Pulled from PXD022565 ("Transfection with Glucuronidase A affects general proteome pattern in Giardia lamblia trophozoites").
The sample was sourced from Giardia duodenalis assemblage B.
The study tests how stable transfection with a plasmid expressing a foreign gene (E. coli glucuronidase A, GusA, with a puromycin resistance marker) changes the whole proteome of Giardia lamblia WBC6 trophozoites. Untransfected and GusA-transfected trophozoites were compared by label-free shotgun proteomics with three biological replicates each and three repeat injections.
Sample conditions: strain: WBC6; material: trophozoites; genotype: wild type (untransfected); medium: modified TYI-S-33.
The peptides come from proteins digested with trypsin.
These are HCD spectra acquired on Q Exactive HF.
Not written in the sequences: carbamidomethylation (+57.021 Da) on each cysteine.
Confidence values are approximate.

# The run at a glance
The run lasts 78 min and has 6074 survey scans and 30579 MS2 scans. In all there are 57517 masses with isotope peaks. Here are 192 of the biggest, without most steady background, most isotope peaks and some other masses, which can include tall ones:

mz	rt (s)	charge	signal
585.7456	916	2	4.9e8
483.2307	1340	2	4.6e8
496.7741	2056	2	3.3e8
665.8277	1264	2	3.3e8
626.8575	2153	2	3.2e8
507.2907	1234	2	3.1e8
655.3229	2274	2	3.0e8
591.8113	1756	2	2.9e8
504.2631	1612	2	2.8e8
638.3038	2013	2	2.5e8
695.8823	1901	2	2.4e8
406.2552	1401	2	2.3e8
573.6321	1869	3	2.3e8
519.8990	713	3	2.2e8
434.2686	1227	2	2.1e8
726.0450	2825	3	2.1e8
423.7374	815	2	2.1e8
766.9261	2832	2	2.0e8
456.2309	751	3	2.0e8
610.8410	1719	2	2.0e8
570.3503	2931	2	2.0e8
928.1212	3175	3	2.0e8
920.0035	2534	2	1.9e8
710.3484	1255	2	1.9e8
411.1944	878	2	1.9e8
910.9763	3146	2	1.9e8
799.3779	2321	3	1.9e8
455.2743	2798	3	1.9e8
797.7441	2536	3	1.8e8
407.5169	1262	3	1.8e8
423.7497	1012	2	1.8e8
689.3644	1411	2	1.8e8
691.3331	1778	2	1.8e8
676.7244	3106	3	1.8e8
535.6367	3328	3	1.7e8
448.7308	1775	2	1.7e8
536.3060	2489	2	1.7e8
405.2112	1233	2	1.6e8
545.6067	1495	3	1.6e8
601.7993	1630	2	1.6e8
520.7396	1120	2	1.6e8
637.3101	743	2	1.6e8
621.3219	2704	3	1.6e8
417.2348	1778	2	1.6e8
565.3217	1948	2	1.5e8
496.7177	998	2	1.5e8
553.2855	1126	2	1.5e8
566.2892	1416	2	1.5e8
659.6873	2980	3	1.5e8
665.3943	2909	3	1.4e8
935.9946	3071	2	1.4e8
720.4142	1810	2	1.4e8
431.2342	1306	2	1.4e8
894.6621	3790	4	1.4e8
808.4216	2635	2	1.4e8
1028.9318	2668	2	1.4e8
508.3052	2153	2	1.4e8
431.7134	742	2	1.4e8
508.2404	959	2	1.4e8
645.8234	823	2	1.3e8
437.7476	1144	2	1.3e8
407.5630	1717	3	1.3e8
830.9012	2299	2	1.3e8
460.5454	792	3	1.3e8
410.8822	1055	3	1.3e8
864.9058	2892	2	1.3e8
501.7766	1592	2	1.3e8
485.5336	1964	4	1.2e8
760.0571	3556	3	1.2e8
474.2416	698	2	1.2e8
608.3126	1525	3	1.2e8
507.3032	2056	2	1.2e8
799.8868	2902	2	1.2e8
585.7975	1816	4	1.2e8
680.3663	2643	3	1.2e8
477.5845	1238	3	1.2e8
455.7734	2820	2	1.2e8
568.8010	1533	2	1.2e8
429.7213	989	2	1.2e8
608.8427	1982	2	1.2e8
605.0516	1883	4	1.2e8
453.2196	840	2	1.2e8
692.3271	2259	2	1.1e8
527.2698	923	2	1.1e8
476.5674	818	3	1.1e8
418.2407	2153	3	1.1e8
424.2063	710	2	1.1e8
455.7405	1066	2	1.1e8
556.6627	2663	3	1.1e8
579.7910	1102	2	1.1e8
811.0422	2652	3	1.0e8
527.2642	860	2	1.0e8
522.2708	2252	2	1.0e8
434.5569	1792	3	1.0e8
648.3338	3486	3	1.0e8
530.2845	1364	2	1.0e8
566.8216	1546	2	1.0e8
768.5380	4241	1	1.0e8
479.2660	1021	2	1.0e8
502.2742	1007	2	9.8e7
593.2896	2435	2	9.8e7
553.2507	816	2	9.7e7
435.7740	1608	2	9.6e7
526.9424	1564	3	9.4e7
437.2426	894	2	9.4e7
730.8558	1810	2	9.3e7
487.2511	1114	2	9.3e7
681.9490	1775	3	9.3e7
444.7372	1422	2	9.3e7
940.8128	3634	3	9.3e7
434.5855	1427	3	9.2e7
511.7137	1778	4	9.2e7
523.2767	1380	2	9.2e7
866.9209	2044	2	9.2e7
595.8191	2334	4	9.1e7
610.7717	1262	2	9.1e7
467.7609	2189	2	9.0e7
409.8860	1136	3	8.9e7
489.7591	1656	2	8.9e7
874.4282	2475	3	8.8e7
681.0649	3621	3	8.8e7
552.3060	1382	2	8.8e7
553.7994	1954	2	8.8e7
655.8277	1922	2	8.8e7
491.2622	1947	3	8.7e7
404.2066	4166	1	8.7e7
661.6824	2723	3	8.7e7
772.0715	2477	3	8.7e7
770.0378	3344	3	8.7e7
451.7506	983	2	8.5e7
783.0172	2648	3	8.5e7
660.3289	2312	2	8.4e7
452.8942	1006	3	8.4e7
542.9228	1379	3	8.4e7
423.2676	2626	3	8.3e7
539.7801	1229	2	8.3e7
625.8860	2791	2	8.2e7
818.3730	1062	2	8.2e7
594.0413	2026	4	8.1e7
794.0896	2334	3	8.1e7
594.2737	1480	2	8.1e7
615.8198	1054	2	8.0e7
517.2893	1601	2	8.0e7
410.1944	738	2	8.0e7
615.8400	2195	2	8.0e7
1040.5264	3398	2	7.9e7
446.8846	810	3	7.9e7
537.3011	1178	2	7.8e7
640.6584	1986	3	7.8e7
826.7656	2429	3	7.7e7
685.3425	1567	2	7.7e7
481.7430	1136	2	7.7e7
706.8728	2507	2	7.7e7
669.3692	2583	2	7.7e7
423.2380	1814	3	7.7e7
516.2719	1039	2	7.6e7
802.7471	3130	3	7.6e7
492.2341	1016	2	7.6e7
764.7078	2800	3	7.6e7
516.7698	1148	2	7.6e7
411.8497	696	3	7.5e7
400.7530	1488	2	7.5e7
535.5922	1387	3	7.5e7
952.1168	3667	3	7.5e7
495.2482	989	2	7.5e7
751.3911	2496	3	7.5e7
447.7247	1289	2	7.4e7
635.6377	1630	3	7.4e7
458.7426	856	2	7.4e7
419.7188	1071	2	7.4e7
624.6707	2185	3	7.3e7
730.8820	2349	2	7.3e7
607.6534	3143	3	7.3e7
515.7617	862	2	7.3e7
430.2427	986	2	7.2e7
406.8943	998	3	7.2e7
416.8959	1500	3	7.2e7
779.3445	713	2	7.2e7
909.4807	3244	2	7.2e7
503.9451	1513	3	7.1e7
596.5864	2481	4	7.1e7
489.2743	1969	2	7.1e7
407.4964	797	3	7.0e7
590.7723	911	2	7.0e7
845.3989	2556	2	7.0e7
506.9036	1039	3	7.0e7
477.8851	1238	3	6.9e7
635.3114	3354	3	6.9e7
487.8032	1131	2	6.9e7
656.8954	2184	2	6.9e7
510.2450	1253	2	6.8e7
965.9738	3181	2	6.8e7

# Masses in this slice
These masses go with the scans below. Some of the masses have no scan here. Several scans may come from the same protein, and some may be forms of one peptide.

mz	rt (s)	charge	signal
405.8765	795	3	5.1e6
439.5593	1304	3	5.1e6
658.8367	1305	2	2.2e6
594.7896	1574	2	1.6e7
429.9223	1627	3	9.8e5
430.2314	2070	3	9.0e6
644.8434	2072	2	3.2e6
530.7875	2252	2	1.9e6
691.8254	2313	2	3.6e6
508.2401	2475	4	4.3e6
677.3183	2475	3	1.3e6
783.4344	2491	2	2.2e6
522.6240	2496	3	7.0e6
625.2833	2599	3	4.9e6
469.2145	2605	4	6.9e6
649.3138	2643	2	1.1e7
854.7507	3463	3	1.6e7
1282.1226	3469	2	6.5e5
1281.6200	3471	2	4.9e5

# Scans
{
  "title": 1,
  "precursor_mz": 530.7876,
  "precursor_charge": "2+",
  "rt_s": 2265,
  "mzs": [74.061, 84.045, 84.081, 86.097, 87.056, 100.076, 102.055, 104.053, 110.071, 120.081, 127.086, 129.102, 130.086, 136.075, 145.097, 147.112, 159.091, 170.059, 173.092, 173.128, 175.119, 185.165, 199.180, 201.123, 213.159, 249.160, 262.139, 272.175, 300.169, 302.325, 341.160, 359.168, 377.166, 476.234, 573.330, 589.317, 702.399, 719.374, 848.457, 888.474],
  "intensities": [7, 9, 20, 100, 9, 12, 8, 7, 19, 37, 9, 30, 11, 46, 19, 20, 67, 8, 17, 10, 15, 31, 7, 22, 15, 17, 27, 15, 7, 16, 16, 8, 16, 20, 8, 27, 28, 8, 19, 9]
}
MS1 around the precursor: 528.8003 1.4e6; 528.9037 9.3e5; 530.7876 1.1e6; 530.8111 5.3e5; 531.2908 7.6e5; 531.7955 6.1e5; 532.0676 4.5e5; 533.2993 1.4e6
Ions assigned:
147.11	y1 +K
262.14	y2 +D
377.17	y3 +D
476.23	y4 +V
589.32	y5 +I
702.40	y6 +L
888.47	y7 +W
173.09	b2 +AT
359.17	b3 +W
129.10	y1-H2O
130.09	y1-NH3
341.16	b3-H2O
145.10	a2
185.17	internal IV-CO
213.16	internal IV
272.18	internal WL-CO
300.17	internal WL
74.06	imm T
84.08	imm K-NH3
86.10	imm L/I
159.09	imm W
Top hit: ATWLIVDDK 0.99
From: A-type flavoprotein lateral transfer candidate (QR46_4521, A0A132NN50)

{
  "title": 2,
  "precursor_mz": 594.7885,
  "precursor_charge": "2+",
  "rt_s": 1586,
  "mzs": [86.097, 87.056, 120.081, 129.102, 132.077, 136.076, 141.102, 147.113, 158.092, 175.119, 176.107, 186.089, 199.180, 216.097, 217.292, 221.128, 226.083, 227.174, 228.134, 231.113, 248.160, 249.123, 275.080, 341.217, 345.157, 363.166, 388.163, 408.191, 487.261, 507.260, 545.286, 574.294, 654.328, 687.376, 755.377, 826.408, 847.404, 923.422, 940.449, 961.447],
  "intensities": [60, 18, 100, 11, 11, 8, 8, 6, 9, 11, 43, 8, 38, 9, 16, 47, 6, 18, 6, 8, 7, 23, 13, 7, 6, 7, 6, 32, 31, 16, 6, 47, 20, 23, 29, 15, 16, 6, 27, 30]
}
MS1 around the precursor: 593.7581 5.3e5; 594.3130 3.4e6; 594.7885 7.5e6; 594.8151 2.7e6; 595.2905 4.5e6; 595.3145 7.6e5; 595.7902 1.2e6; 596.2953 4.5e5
Ions assigned:
147.11	y1 +K
248.16	y2 +T
408.19	y3 +C
507.26	y4 +V
654.33	y5 +F
755.38	y6 +T
826.41	y7 +A
940.45	y8 +N
249.12	b2 +FT
363.17	b3 +N
129.10	y1-H2O
231.11	b2-H2O
345.16	b3-H2O
221.13	a2
158.09	internal NA-CO
186.09	internal NA
216.10	internal TN
87.06	imm N
120.08	imm F
Top hit: FTNATFVCTK 0.99
From: A-type flavoprotein lateral transfer candidate (QR46_4521, A0A132NN50)

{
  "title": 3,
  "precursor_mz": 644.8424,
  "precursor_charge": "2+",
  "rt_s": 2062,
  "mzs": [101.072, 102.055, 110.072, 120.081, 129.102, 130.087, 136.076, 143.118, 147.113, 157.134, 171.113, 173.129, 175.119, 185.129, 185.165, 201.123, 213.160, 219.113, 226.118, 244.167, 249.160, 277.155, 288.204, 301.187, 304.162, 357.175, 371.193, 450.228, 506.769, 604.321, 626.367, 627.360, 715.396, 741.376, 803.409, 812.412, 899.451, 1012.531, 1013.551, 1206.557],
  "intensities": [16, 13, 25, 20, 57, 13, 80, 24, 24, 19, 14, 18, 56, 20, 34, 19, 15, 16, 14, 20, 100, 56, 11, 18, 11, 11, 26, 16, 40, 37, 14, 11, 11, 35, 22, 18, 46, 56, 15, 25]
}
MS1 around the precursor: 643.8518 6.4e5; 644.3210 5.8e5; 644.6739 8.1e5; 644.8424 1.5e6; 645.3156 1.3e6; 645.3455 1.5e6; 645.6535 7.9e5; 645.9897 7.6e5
Ions assigned:
175.12	y1 +R
604.32	y5
741.38	y6 +H
371.19	y6++
812.41	y7 +A
899.45	y8 +S
450.23	y8++
1012.53	y9 +L
506.77	y9++
277.16	b2 +YI
249.16	a2
173.13	internal LS-CO
201.12	internal LS
110.07	imm H
136.08	imm Y
Top hit: YILSAHGVSWR 0.99
From: A-type flavoprotein lateral transfer candidate (QR46_4521, A0A132NN50)

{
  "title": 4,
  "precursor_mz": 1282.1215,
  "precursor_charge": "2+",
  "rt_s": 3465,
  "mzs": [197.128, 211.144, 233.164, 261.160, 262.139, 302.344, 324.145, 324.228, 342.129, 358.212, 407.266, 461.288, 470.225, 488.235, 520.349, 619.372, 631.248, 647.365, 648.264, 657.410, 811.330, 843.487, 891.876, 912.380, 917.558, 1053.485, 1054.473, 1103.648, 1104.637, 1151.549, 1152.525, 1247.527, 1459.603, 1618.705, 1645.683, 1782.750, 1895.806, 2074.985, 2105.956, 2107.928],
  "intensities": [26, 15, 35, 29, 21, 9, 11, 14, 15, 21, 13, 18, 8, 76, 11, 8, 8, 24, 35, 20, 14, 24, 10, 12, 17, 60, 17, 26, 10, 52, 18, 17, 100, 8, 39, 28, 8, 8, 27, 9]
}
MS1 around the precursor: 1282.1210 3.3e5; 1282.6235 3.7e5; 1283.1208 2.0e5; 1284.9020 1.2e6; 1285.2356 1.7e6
Ions assigned:
262.14	y2 +DK
488.24	y4 +PE
648.26	y5 +C
811.33	y6 +Y
912.38	y7 +T
1247.53	y10 +STF
1459.60	y12 +PD
1645.68	y13 +W
1782.75	y14 +H
891.88	y14++
1895.81	y15 +L
2105.96	y17 +PL
1053.49	y17++
1151.55	y19++ +PV
261.16	b2 +FI
358.21	b3 +P
917.56	b8
1103.65	b9 +W
2074.99	b17
470.23	y4-H2O
631.25	y5-NH3
233.16	a2
197.13	internal PV
211.14	internal IP
324.15	internal HW
324.23	internal PLL
342.13	internal PED
407.27	internal IPVP
461.29	internal PLLH
520.35	internal PVPLL
647.37	internal PLLHW
657.41	internal PVPLLH
Top hit: FIPVPLLHWPDSTFTYCPEDK with an M+1 precursor 0.99
From: A-type flavoprotein lateral transfer candidate (QR46_4521, A0A132NN50)

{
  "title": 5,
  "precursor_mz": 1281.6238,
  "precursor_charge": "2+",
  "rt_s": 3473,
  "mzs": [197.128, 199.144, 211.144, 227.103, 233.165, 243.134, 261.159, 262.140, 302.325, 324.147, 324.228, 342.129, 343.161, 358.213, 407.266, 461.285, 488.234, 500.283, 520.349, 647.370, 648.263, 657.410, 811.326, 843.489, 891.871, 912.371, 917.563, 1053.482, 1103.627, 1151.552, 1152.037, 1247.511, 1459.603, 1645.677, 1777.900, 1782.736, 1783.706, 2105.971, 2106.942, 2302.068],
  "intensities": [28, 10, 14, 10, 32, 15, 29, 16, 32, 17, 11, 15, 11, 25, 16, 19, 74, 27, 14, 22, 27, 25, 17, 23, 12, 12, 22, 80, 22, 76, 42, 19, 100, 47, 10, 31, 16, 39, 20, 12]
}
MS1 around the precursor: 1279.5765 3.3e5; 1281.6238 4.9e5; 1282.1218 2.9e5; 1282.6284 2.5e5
Ions assigned:
262.14	y2 +DK
488.23	y4 +PE
648.26	y5 +C
811.33	y6 +Y
912.37	y7 +T
1247.51	y10 +STF
1459.60	y12 +PD
1645.68	y13 +W
1782.74	y14 +H
891.87	y14++
2105.97	y17 +PLL
1053.48	y17++
2302.07	y19 +PV
1151.55	y19++
261.16	b2 +FI
358.21	b3 +P
917.56	b8
1103.63	b9 +W
233.17	a2
197.13	internal PV
211.14	internal IP
227.10	internal PE
324.15	internal HW
324.23	internal PLL
342.13	internal PED
407.27	internal IPVP
461.29	internal PLLH
520.35	internal PVPLL
657.41	internal PVPLLH
Top hit: FIPVPLLHWPDSTFTYCPEDK 0.99
From: A-type flavoprotein lateral transfer candidate (QR46_4521, A0A132NN50)

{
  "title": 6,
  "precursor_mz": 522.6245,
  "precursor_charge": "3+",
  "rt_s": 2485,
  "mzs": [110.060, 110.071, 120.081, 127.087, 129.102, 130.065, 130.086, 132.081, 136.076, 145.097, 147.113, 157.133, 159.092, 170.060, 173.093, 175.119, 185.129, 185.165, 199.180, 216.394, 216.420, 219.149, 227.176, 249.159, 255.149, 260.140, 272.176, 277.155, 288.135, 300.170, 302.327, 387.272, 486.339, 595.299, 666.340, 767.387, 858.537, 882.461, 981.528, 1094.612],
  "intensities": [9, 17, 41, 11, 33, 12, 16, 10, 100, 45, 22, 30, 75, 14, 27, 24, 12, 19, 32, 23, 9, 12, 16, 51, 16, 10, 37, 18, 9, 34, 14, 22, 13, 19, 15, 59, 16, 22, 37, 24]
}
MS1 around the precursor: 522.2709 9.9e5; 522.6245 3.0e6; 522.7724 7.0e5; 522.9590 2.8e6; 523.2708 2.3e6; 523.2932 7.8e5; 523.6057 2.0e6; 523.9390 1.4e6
Against scan 1, this peptide measures about 505.29 Da heavier. Recurring here: scan 1's b2 and y1. Moved by the same mass: scan 1's y3 to 882.46 (y7 here), y4 to 981.53 (y8 here), y5 to 1094.61 (y9 here).
Ions assigned:
147.11	y1 +K
882.46	y7
981.53	y8 +V
1094.61	y9 +I
173.09	b2 +AT
129.10	y1-H2O
130.09	y1-NH3
145.10	a2
136.08	imm Y
159.09	imm W
Top hit: ATWLIVDDKYTLK 0.90
From: A-type flavoprotein lateral transfer candidate (QR46_4521, A0A132NN50)

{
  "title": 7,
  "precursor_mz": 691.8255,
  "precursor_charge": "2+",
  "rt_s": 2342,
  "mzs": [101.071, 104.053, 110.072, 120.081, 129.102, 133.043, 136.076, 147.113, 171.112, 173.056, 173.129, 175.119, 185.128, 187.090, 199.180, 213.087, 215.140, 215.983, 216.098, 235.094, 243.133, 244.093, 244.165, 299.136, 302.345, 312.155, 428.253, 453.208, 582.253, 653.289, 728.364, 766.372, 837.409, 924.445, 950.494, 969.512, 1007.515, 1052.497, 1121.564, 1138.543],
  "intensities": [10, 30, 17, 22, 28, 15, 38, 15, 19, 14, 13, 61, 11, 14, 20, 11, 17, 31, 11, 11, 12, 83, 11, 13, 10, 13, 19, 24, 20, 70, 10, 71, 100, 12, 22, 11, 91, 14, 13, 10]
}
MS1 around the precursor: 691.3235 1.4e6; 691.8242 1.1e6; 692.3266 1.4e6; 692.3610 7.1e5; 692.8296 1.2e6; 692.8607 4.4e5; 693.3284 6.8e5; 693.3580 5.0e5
Ions assigned:
175.12	y1 +R
453.21	y3 +YD
582.25	y4 +E
653.29	y5 +A
766.37	y6 +I
837.41	y7 +A
950.49	y8 +L
1007.52	y9 +G
173.06	b2 +GD
244.09	b3 +A
216.10	a3
171.11	internal GL
185.13	internal LA
104.05	imm M
136.08	imm Y
Top hit: GDAMGLAIAEYDR with an M+1 precursor 0.99
From: A-type flavoprotein lateral transfer candidate (QR46_4521, A0A132NN50)

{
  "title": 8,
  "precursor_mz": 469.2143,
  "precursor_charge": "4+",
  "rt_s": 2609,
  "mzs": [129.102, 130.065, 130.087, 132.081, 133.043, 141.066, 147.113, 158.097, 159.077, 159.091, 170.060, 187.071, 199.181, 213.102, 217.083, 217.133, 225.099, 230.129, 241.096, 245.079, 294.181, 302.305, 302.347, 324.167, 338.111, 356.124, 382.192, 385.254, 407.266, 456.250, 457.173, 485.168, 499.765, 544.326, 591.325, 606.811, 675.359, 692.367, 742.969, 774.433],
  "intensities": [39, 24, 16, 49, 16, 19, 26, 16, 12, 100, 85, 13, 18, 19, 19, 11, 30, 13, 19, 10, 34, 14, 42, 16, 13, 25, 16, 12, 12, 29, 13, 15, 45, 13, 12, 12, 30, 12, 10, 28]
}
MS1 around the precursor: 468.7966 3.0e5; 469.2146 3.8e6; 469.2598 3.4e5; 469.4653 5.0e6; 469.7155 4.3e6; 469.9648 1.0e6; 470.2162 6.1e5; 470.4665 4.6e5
Ions assigned:
147.11	y1 +K
294.18	y2 +F
407.27	y3 +L
544.33	y4 +H
675.36	y5 +M
774.43	y6 +V
456.25	y7++ +H
499.77	y8++ +S
606.81	y10++ +DV
129.10	y1-H2O
130.09	y1-NH3
230.13	a2
324.17	internal VSH
382.19	internal MHL
133.04	imm C(cam)
159.09	imm W
Top hit: WADECDVSHVMHLFK 0.99
From: A-type flavoprotein lateral transfer candidate (QR46_4521, A0A132NN50)

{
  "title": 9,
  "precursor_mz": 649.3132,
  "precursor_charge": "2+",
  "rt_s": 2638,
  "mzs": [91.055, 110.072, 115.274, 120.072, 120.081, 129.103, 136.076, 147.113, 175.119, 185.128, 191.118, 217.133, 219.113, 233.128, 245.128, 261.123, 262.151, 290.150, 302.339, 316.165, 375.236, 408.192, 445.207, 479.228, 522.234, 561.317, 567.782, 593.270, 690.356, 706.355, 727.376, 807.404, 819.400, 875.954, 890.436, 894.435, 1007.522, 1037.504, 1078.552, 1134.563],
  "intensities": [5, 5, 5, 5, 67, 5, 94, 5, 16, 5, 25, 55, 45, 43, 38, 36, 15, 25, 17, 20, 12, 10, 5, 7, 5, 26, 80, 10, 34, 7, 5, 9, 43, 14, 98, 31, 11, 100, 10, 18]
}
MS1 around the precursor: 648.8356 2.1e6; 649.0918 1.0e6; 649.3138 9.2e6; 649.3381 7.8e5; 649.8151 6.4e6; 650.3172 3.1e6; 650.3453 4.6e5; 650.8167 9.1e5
Ions assigned:
175.12	y1 +R
262.15	y2 +S
375.24	y3 +L
561.32	y4 +W
690.36	y5 +E
819.40	y6 +E
890.44	y7 +A
1037.50	y8 +F
1134.56	y9 +P
567.78	y9++
261.12	b2 +YP
408.19	b3 +F
479.23	b4 +A
233.13	a2
217.13	internal PF-CO
245.13	internal PF
316.17	internal PFA
445.21	internal PFAE
120.08	imm F
136.08	imm Y
Top hit: YPFAEEWLSR 0.99
From: A-type flavoprotein lateral transfer candidate (QR46_4521, A0A132NN50)
Probably co-isolated: FAAISTLAEMSR (2+, m/z 648.83): b2 219.11, b3 290.15, y4 522.23, y5 593.27, y6 706.36, y7 807.40, y8 894.44, y9 1007.52, y10 1078.55

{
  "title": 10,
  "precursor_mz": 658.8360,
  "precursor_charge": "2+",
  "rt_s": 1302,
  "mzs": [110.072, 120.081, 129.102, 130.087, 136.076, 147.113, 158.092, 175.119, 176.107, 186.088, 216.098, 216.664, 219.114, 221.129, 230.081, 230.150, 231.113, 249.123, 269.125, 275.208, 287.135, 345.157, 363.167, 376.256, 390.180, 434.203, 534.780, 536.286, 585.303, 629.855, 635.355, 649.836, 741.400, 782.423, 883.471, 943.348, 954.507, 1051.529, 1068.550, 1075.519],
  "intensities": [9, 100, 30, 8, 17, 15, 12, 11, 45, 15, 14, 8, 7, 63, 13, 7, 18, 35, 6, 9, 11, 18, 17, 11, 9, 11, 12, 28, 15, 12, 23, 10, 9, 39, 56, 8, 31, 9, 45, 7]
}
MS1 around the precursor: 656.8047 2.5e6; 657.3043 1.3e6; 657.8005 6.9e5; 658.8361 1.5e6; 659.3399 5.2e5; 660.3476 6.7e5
Compared with scan 2, the neutral mass is about 128.10 Da heavier. The peaks in common include scan 2's b2, b3 and y1. Shifted by that mass: that scan's y2 to 376.26 (y3 here), y3 to 536.29 (y4 here), y4 to 635.36 (y5 here), y5 to 782.42 (y6 here), y6 to 883.47 (y7 here).
Ions assigned:
147.11	y1 +K
275.21	y2 +K
376.26	y3 +T
536.29	y4 +C
635.36	y5 +V
782.42	y6 +F
883.47	y7 +T
954.51	y8 +A
1068.55	y9 +N
534.78	y9++
585.30	y10++ +T
249.12	b2 +FT
363.17	b3 +N
434.20	b4 +A
129.10	y1-H2O
130.09	y1-NH3
1051.53	y9-NH3
231.11	b2-H2O
345.16	b3-H2O
221.13	a2
649.84	p-H2O++
158.09	internal NA-CO
186.09	internal NA
216.10	internal TN
230.15	internal TK
269.13	internal TNA-H2O
287.14	internal TNA
390.18	internal CTK
120.08	imm F
Top hit: FTNATFVCTKK 0.99
From: A-type flavoprotein lateral transfer candidate (QR46_4521, A0A132NN50)

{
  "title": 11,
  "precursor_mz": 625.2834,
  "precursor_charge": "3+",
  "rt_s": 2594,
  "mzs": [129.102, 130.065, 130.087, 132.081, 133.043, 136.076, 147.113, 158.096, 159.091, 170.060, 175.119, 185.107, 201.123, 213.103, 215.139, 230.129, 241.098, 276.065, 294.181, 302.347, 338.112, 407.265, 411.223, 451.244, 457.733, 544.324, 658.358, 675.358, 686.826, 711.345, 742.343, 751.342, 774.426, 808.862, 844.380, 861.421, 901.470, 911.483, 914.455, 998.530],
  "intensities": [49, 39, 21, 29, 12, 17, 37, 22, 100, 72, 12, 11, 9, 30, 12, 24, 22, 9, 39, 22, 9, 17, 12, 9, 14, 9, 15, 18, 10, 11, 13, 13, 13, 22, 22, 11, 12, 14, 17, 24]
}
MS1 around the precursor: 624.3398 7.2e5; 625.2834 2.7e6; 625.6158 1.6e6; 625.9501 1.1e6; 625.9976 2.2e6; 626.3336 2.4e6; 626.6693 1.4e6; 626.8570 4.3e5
The same neutral mass as scan 8, at another charge and at about the same time. The peaks in common include scan 8's y1, y2, y3, y4, y5 and y6.
Ions assigned:
147.11	y1 +K
294.18	y2 +F
407.27	y3 +L
544.32	y4 +H
675.36	y5 +M
774.43	y6 +V
911.48	y7 +H
998.53	y8 +S
686.83	y11++ +CDV
751.34	y12++ +E
808.86	y13++ +D
844.38	y14++ +A
129.10	y1-H2O
130.09	y1-NH3
742.34	y12-H2O++
230.13	a2
276.07	internal CD
133.04	imm C(cam)
159.09	imm W
Top hit: WADECDVSHVMHLFK 0.99
From: A-type flavoprotein lateral transfer candidate (QR46_4521, A0A132NN50)

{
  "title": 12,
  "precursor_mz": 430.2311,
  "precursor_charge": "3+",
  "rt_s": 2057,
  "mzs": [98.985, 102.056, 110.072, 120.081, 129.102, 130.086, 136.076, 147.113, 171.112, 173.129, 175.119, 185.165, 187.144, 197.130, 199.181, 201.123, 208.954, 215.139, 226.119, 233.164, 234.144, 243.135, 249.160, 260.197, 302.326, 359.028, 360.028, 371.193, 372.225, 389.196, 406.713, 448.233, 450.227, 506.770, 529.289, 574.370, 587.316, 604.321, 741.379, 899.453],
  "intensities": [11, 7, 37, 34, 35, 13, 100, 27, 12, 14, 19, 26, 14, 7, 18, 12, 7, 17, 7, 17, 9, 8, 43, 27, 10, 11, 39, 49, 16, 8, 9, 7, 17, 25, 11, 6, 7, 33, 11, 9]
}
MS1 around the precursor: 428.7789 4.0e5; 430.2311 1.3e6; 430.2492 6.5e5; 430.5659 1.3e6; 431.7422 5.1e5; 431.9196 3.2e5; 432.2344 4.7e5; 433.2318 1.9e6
Same neutral mass as scan 3, in a different charge state and at about the same time. Recurring here: scan 3's y1, y5, y6, y6++, y8, y8++ and y9++.
Ions assigned:
175.12	y1 +R
448.23	y3 +SW
604.32	y5 +GV
741.38	y6 +H
371.19	y6++
406.71	y7++ +A
899.45	y8 +S
450.23	y8++
506.77	y9++ +L
529.29	y4-H2O
372.23	b3-H2O
249.16	a2
173.13	internal LS-CO
201.12	internal LS
110.07	imm H
136.08	imm Y
Top hit: YILSAHGVSWR 0.99
From: A-type flavoprotein lateral transfer candidate (QR46_4521, A0A132NN50)

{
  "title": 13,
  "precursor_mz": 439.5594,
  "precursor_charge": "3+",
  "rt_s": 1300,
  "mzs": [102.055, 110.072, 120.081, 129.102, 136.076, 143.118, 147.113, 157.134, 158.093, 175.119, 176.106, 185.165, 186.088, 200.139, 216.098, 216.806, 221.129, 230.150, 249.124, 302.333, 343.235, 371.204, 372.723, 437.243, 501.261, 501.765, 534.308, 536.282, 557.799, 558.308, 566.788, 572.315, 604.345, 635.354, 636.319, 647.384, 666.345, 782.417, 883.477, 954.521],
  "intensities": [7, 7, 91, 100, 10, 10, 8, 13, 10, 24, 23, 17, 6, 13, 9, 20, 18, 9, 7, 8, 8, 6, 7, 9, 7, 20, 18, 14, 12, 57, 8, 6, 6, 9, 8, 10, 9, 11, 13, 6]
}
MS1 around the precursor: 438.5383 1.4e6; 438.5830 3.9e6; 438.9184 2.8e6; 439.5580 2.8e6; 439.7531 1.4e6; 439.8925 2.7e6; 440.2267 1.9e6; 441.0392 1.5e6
The same neutral mass as scan 10, at another charge and at about the same time. Recurring here: that scan's b2, y1, y4, y5, y6, y7 and y8.
Ions assigned:
147.11	y1 +K
536.28	y4 +CTK
635.35	y5 +V
782.42	y6 +F
883.48	y7 +T
954.52	y8 +A
249.12	b2 +FT
129.10	y1-H2O
221.13	a2
120.08	imm F
Top hit: FTNATFVCTKK 0.99
From: A-type flavoprotein lateral transfer candidate (QR46_4521, A0A132NN50)

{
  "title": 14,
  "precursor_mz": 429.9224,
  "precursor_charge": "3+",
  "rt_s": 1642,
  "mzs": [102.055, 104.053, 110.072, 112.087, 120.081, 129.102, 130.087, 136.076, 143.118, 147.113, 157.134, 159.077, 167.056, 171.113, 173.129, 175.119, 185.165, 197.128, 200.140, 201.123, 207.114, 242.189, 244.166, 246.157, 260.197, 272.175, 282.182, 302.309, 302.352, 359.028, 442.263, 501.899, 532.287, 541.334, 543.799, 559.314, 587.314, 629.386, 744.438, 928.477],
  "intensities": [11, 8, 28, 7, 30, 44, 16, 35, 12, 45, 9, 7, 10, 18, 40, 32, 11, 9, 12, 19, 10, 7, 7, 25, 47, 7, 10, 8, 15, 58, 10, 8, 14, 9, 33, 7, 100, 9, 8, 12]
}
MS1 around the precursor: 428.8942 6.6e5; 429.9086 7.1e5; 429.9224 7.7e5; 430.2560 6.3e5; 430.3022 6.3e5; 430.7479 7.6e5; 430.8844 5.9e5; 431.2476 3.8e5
Ions assigned:
147.11	y1 +K
260.20	y2 +I
200.14	b2 +KA
442.26	b4 +LE
541.33	b5 +V
129.10	y1-H2O
130.09	y1-NH3
102.06	imm E
Top hit: KALEVASTVEIK 0.90
From: A-type flavoprotein lateral transfer candidate (QR46_4521, A0A132NN50)

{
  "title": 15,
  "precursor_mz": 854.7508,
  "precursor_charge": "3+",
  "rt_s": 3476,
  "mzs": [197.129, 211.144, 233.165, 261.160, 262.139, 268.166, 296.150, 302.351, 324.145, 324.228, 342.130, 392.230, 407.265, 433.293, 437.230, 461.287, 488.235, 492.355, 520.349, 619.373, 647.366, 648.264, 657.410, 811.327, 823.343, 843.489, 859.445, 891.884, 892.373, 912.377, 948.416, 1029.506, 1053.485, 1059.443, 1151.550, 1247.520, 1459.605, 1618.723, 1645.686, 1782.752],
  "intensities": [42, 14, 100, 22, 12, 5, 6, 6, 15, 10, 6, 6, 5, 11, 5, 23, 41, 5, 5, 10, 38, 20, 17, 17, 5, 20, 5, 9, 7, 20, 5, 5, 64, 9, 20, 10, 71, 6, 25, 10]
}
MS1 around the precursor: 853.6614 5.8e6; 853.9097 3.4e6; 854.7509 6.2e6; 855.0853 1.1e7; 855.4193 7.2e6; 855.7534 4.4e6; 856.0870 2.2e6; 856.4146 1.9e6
The same neutral mass as scan 5, in a different charge state and at about the same time. Recurring here: that scan's y7, y10, y12, y13, y14, y14++, y17++ and y19++.
Ions assigned:
262.14	y2 +DK
488.24	y4 +PE
648.26	y5 +C
811.33	y6 +Y
912.38	y7 +T
1059.44	y8 +F
1247.52	y10 +ST
1459.61	y12 +PD
1645.69	y13 +W
823.34	y13++
1782.75	y14 +H
891.88	y14++
948.42	y15++ +L
1053.49	y17++ +PL
1151.55	y19++ +PV
261.16	b2 +FI
233.17	a2
197.13	internal PV
211.14	internal IP
296.15	internal HW-CO
324.15	internal HW
324.23	internal PLL
342.13	internal PED
407.27	internal IPVP
437.23	internal LHW
461.29	internal PLLH
520.35	internal PVPLL
647.37	internal PLLHW
657.41	internal PVPLLH
Top hit: FIPVPLLHWPDSTFTYCPEDK 0.99
From: A-type flavoprotein lateral transfer candidate (QR46_4521, A0A132NN50)

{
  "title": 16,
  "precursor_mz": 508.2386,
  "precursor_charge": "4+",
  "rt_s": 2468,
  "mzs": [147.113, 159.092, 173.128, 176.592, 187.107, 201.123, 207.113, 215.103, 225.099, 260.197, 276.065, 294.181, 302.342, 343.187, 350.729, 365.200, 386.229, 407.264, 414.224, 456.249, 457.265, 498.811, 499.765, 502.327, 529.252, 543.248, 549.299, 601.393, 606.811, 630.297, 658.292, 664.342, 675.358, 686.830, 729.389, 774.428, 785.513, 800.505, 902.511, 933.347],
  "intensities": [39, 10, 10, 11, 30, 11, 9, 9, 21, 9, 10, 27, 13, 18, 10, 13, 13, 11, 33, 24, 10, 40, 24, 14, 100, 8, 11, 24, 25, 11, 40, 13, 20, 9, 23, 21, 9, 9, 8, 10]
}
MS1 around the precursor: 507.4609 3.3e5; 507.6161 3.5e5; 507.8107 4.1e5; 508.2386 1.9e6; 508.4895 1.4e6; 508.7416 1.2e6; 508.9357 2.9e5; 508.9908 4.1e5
Relative to scan 11, this peptide measures about 156.10 Da heavier. Shared peaks include that scan's y1, y2, y3, y5, y6 and y11++.
Ions assigned:
147.11	y1 +K
294.18	y2 +F
407.26	y3 +L
675.36	y5 +MH
774.43	y6 +V
456.25	y7++ +H
499.77	y8++ +S
549.30	y9++ +V
606.81	y10++ +D
686.83	y11++ +C
343.19	b2 +RW
414.22	b3 +A
529.25	b4 +D
658.29	b5 +E
933.35	b7 +CD
386.23	a3
630.30	a5
187.11	internal VS
215.10	internal DV
225.10	internal SH
276.07	internal CD
159.09	imm W
Top hit: RWADECDVSHVMHLFK 0.99
From: A-type flavoprotein lateral transfer candidate (QR46_4521, A0A132NN50)

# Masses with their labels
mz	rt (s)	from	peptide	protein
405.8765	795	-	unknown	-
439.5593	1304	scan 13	FTNATFVCTKK	A-type flavoprotein lateral transfer candidate (A0A132NN50)
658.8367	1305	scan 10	FTNATFVCTKK	A-type flavoprotein lateral transfer candidate (A0A132NN50)
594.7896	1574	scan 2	FTNATFVCTK	A-type flavoprotein lateral transfer candidate (A0A132NN50)
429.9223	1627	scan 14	KALEVASTVEIK	A-type flavoprotein lateral transfer candidate (A0A132NN50)
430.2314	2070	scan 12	YILSAHGVSWR	A-type flavoprotein lateral transfer candidate (A0A132NN50)
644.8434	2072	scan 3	YILSAHGVSWR	A-type flavoprotein lateral transfer candidate (A0A132NN50)
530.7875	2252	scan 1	ATWLIVDDK	A-type flavoprotein lateral transfer candidate (A0A132NN50)
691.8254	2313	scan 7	GDAMGLAIAEYDR with an M+1 precursor	A-type flavoprotein lateral transfer candidate (A0A132NN50)
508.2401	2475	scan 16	RWADECDVSHVMHLFK	A-type flavoprotein lateral transfer candidate (A0A132NN50)
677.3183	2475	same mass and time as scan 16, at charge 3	RWADECDVSHVMHLFK	A-type flavoprotein lateral transfer candidate (A0A132NN50)
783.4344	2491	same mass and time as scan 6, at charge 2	ATWLIVDDKYTLK	A-type flavoprotein lateral transfer candidate (A0A132NN50)
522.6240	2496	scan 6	ATWLIVDDKYTLK	A-type flavoprotein lateral transfer candidate (A0A132NN50)
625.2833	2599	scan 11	WADECDVSHVMHLFK	A-type flavoprotein lateral transfer candidate (A0A132NN50)
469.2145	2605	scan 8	WADECDVSHVMHLFK	A-type flavoprotein lateral transfer candidate (A0A132NN50)
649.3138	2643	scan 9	YPFAEEWLSR	A-type flavoprotein lateral transfer candidate (A0A132NN50)
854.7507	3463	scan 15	FIPVPLLHWPDSTFTYCPEDK	A-type flavoprotein lateral transfer candidate (A0A132NN50)
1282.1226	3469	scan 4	FIPVPLLHWPDSTFTYCPEDK with an M+1 precursor	A-type flavoprotein lateral transfer candidate (A0A132NN50)
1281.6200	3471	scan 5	FIPVPLLHWPDSTFTYCPEDK	A-type flavoprotein lateral transfer candidate (A0A132NN50)

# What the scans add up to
- Scans 1, 2, 3, 4, 5, 6, 7, 8, 9, 10, 11, 12, 13, 14, 15 and 16: 11 peptides of A-type flavoprotein lateral transfer candidate (QR46_4521, A0A132NN50). These scans cover residues 42-51, 84-94, 108-120, 128-148, 165-180 and 196-231 of its 397 residues.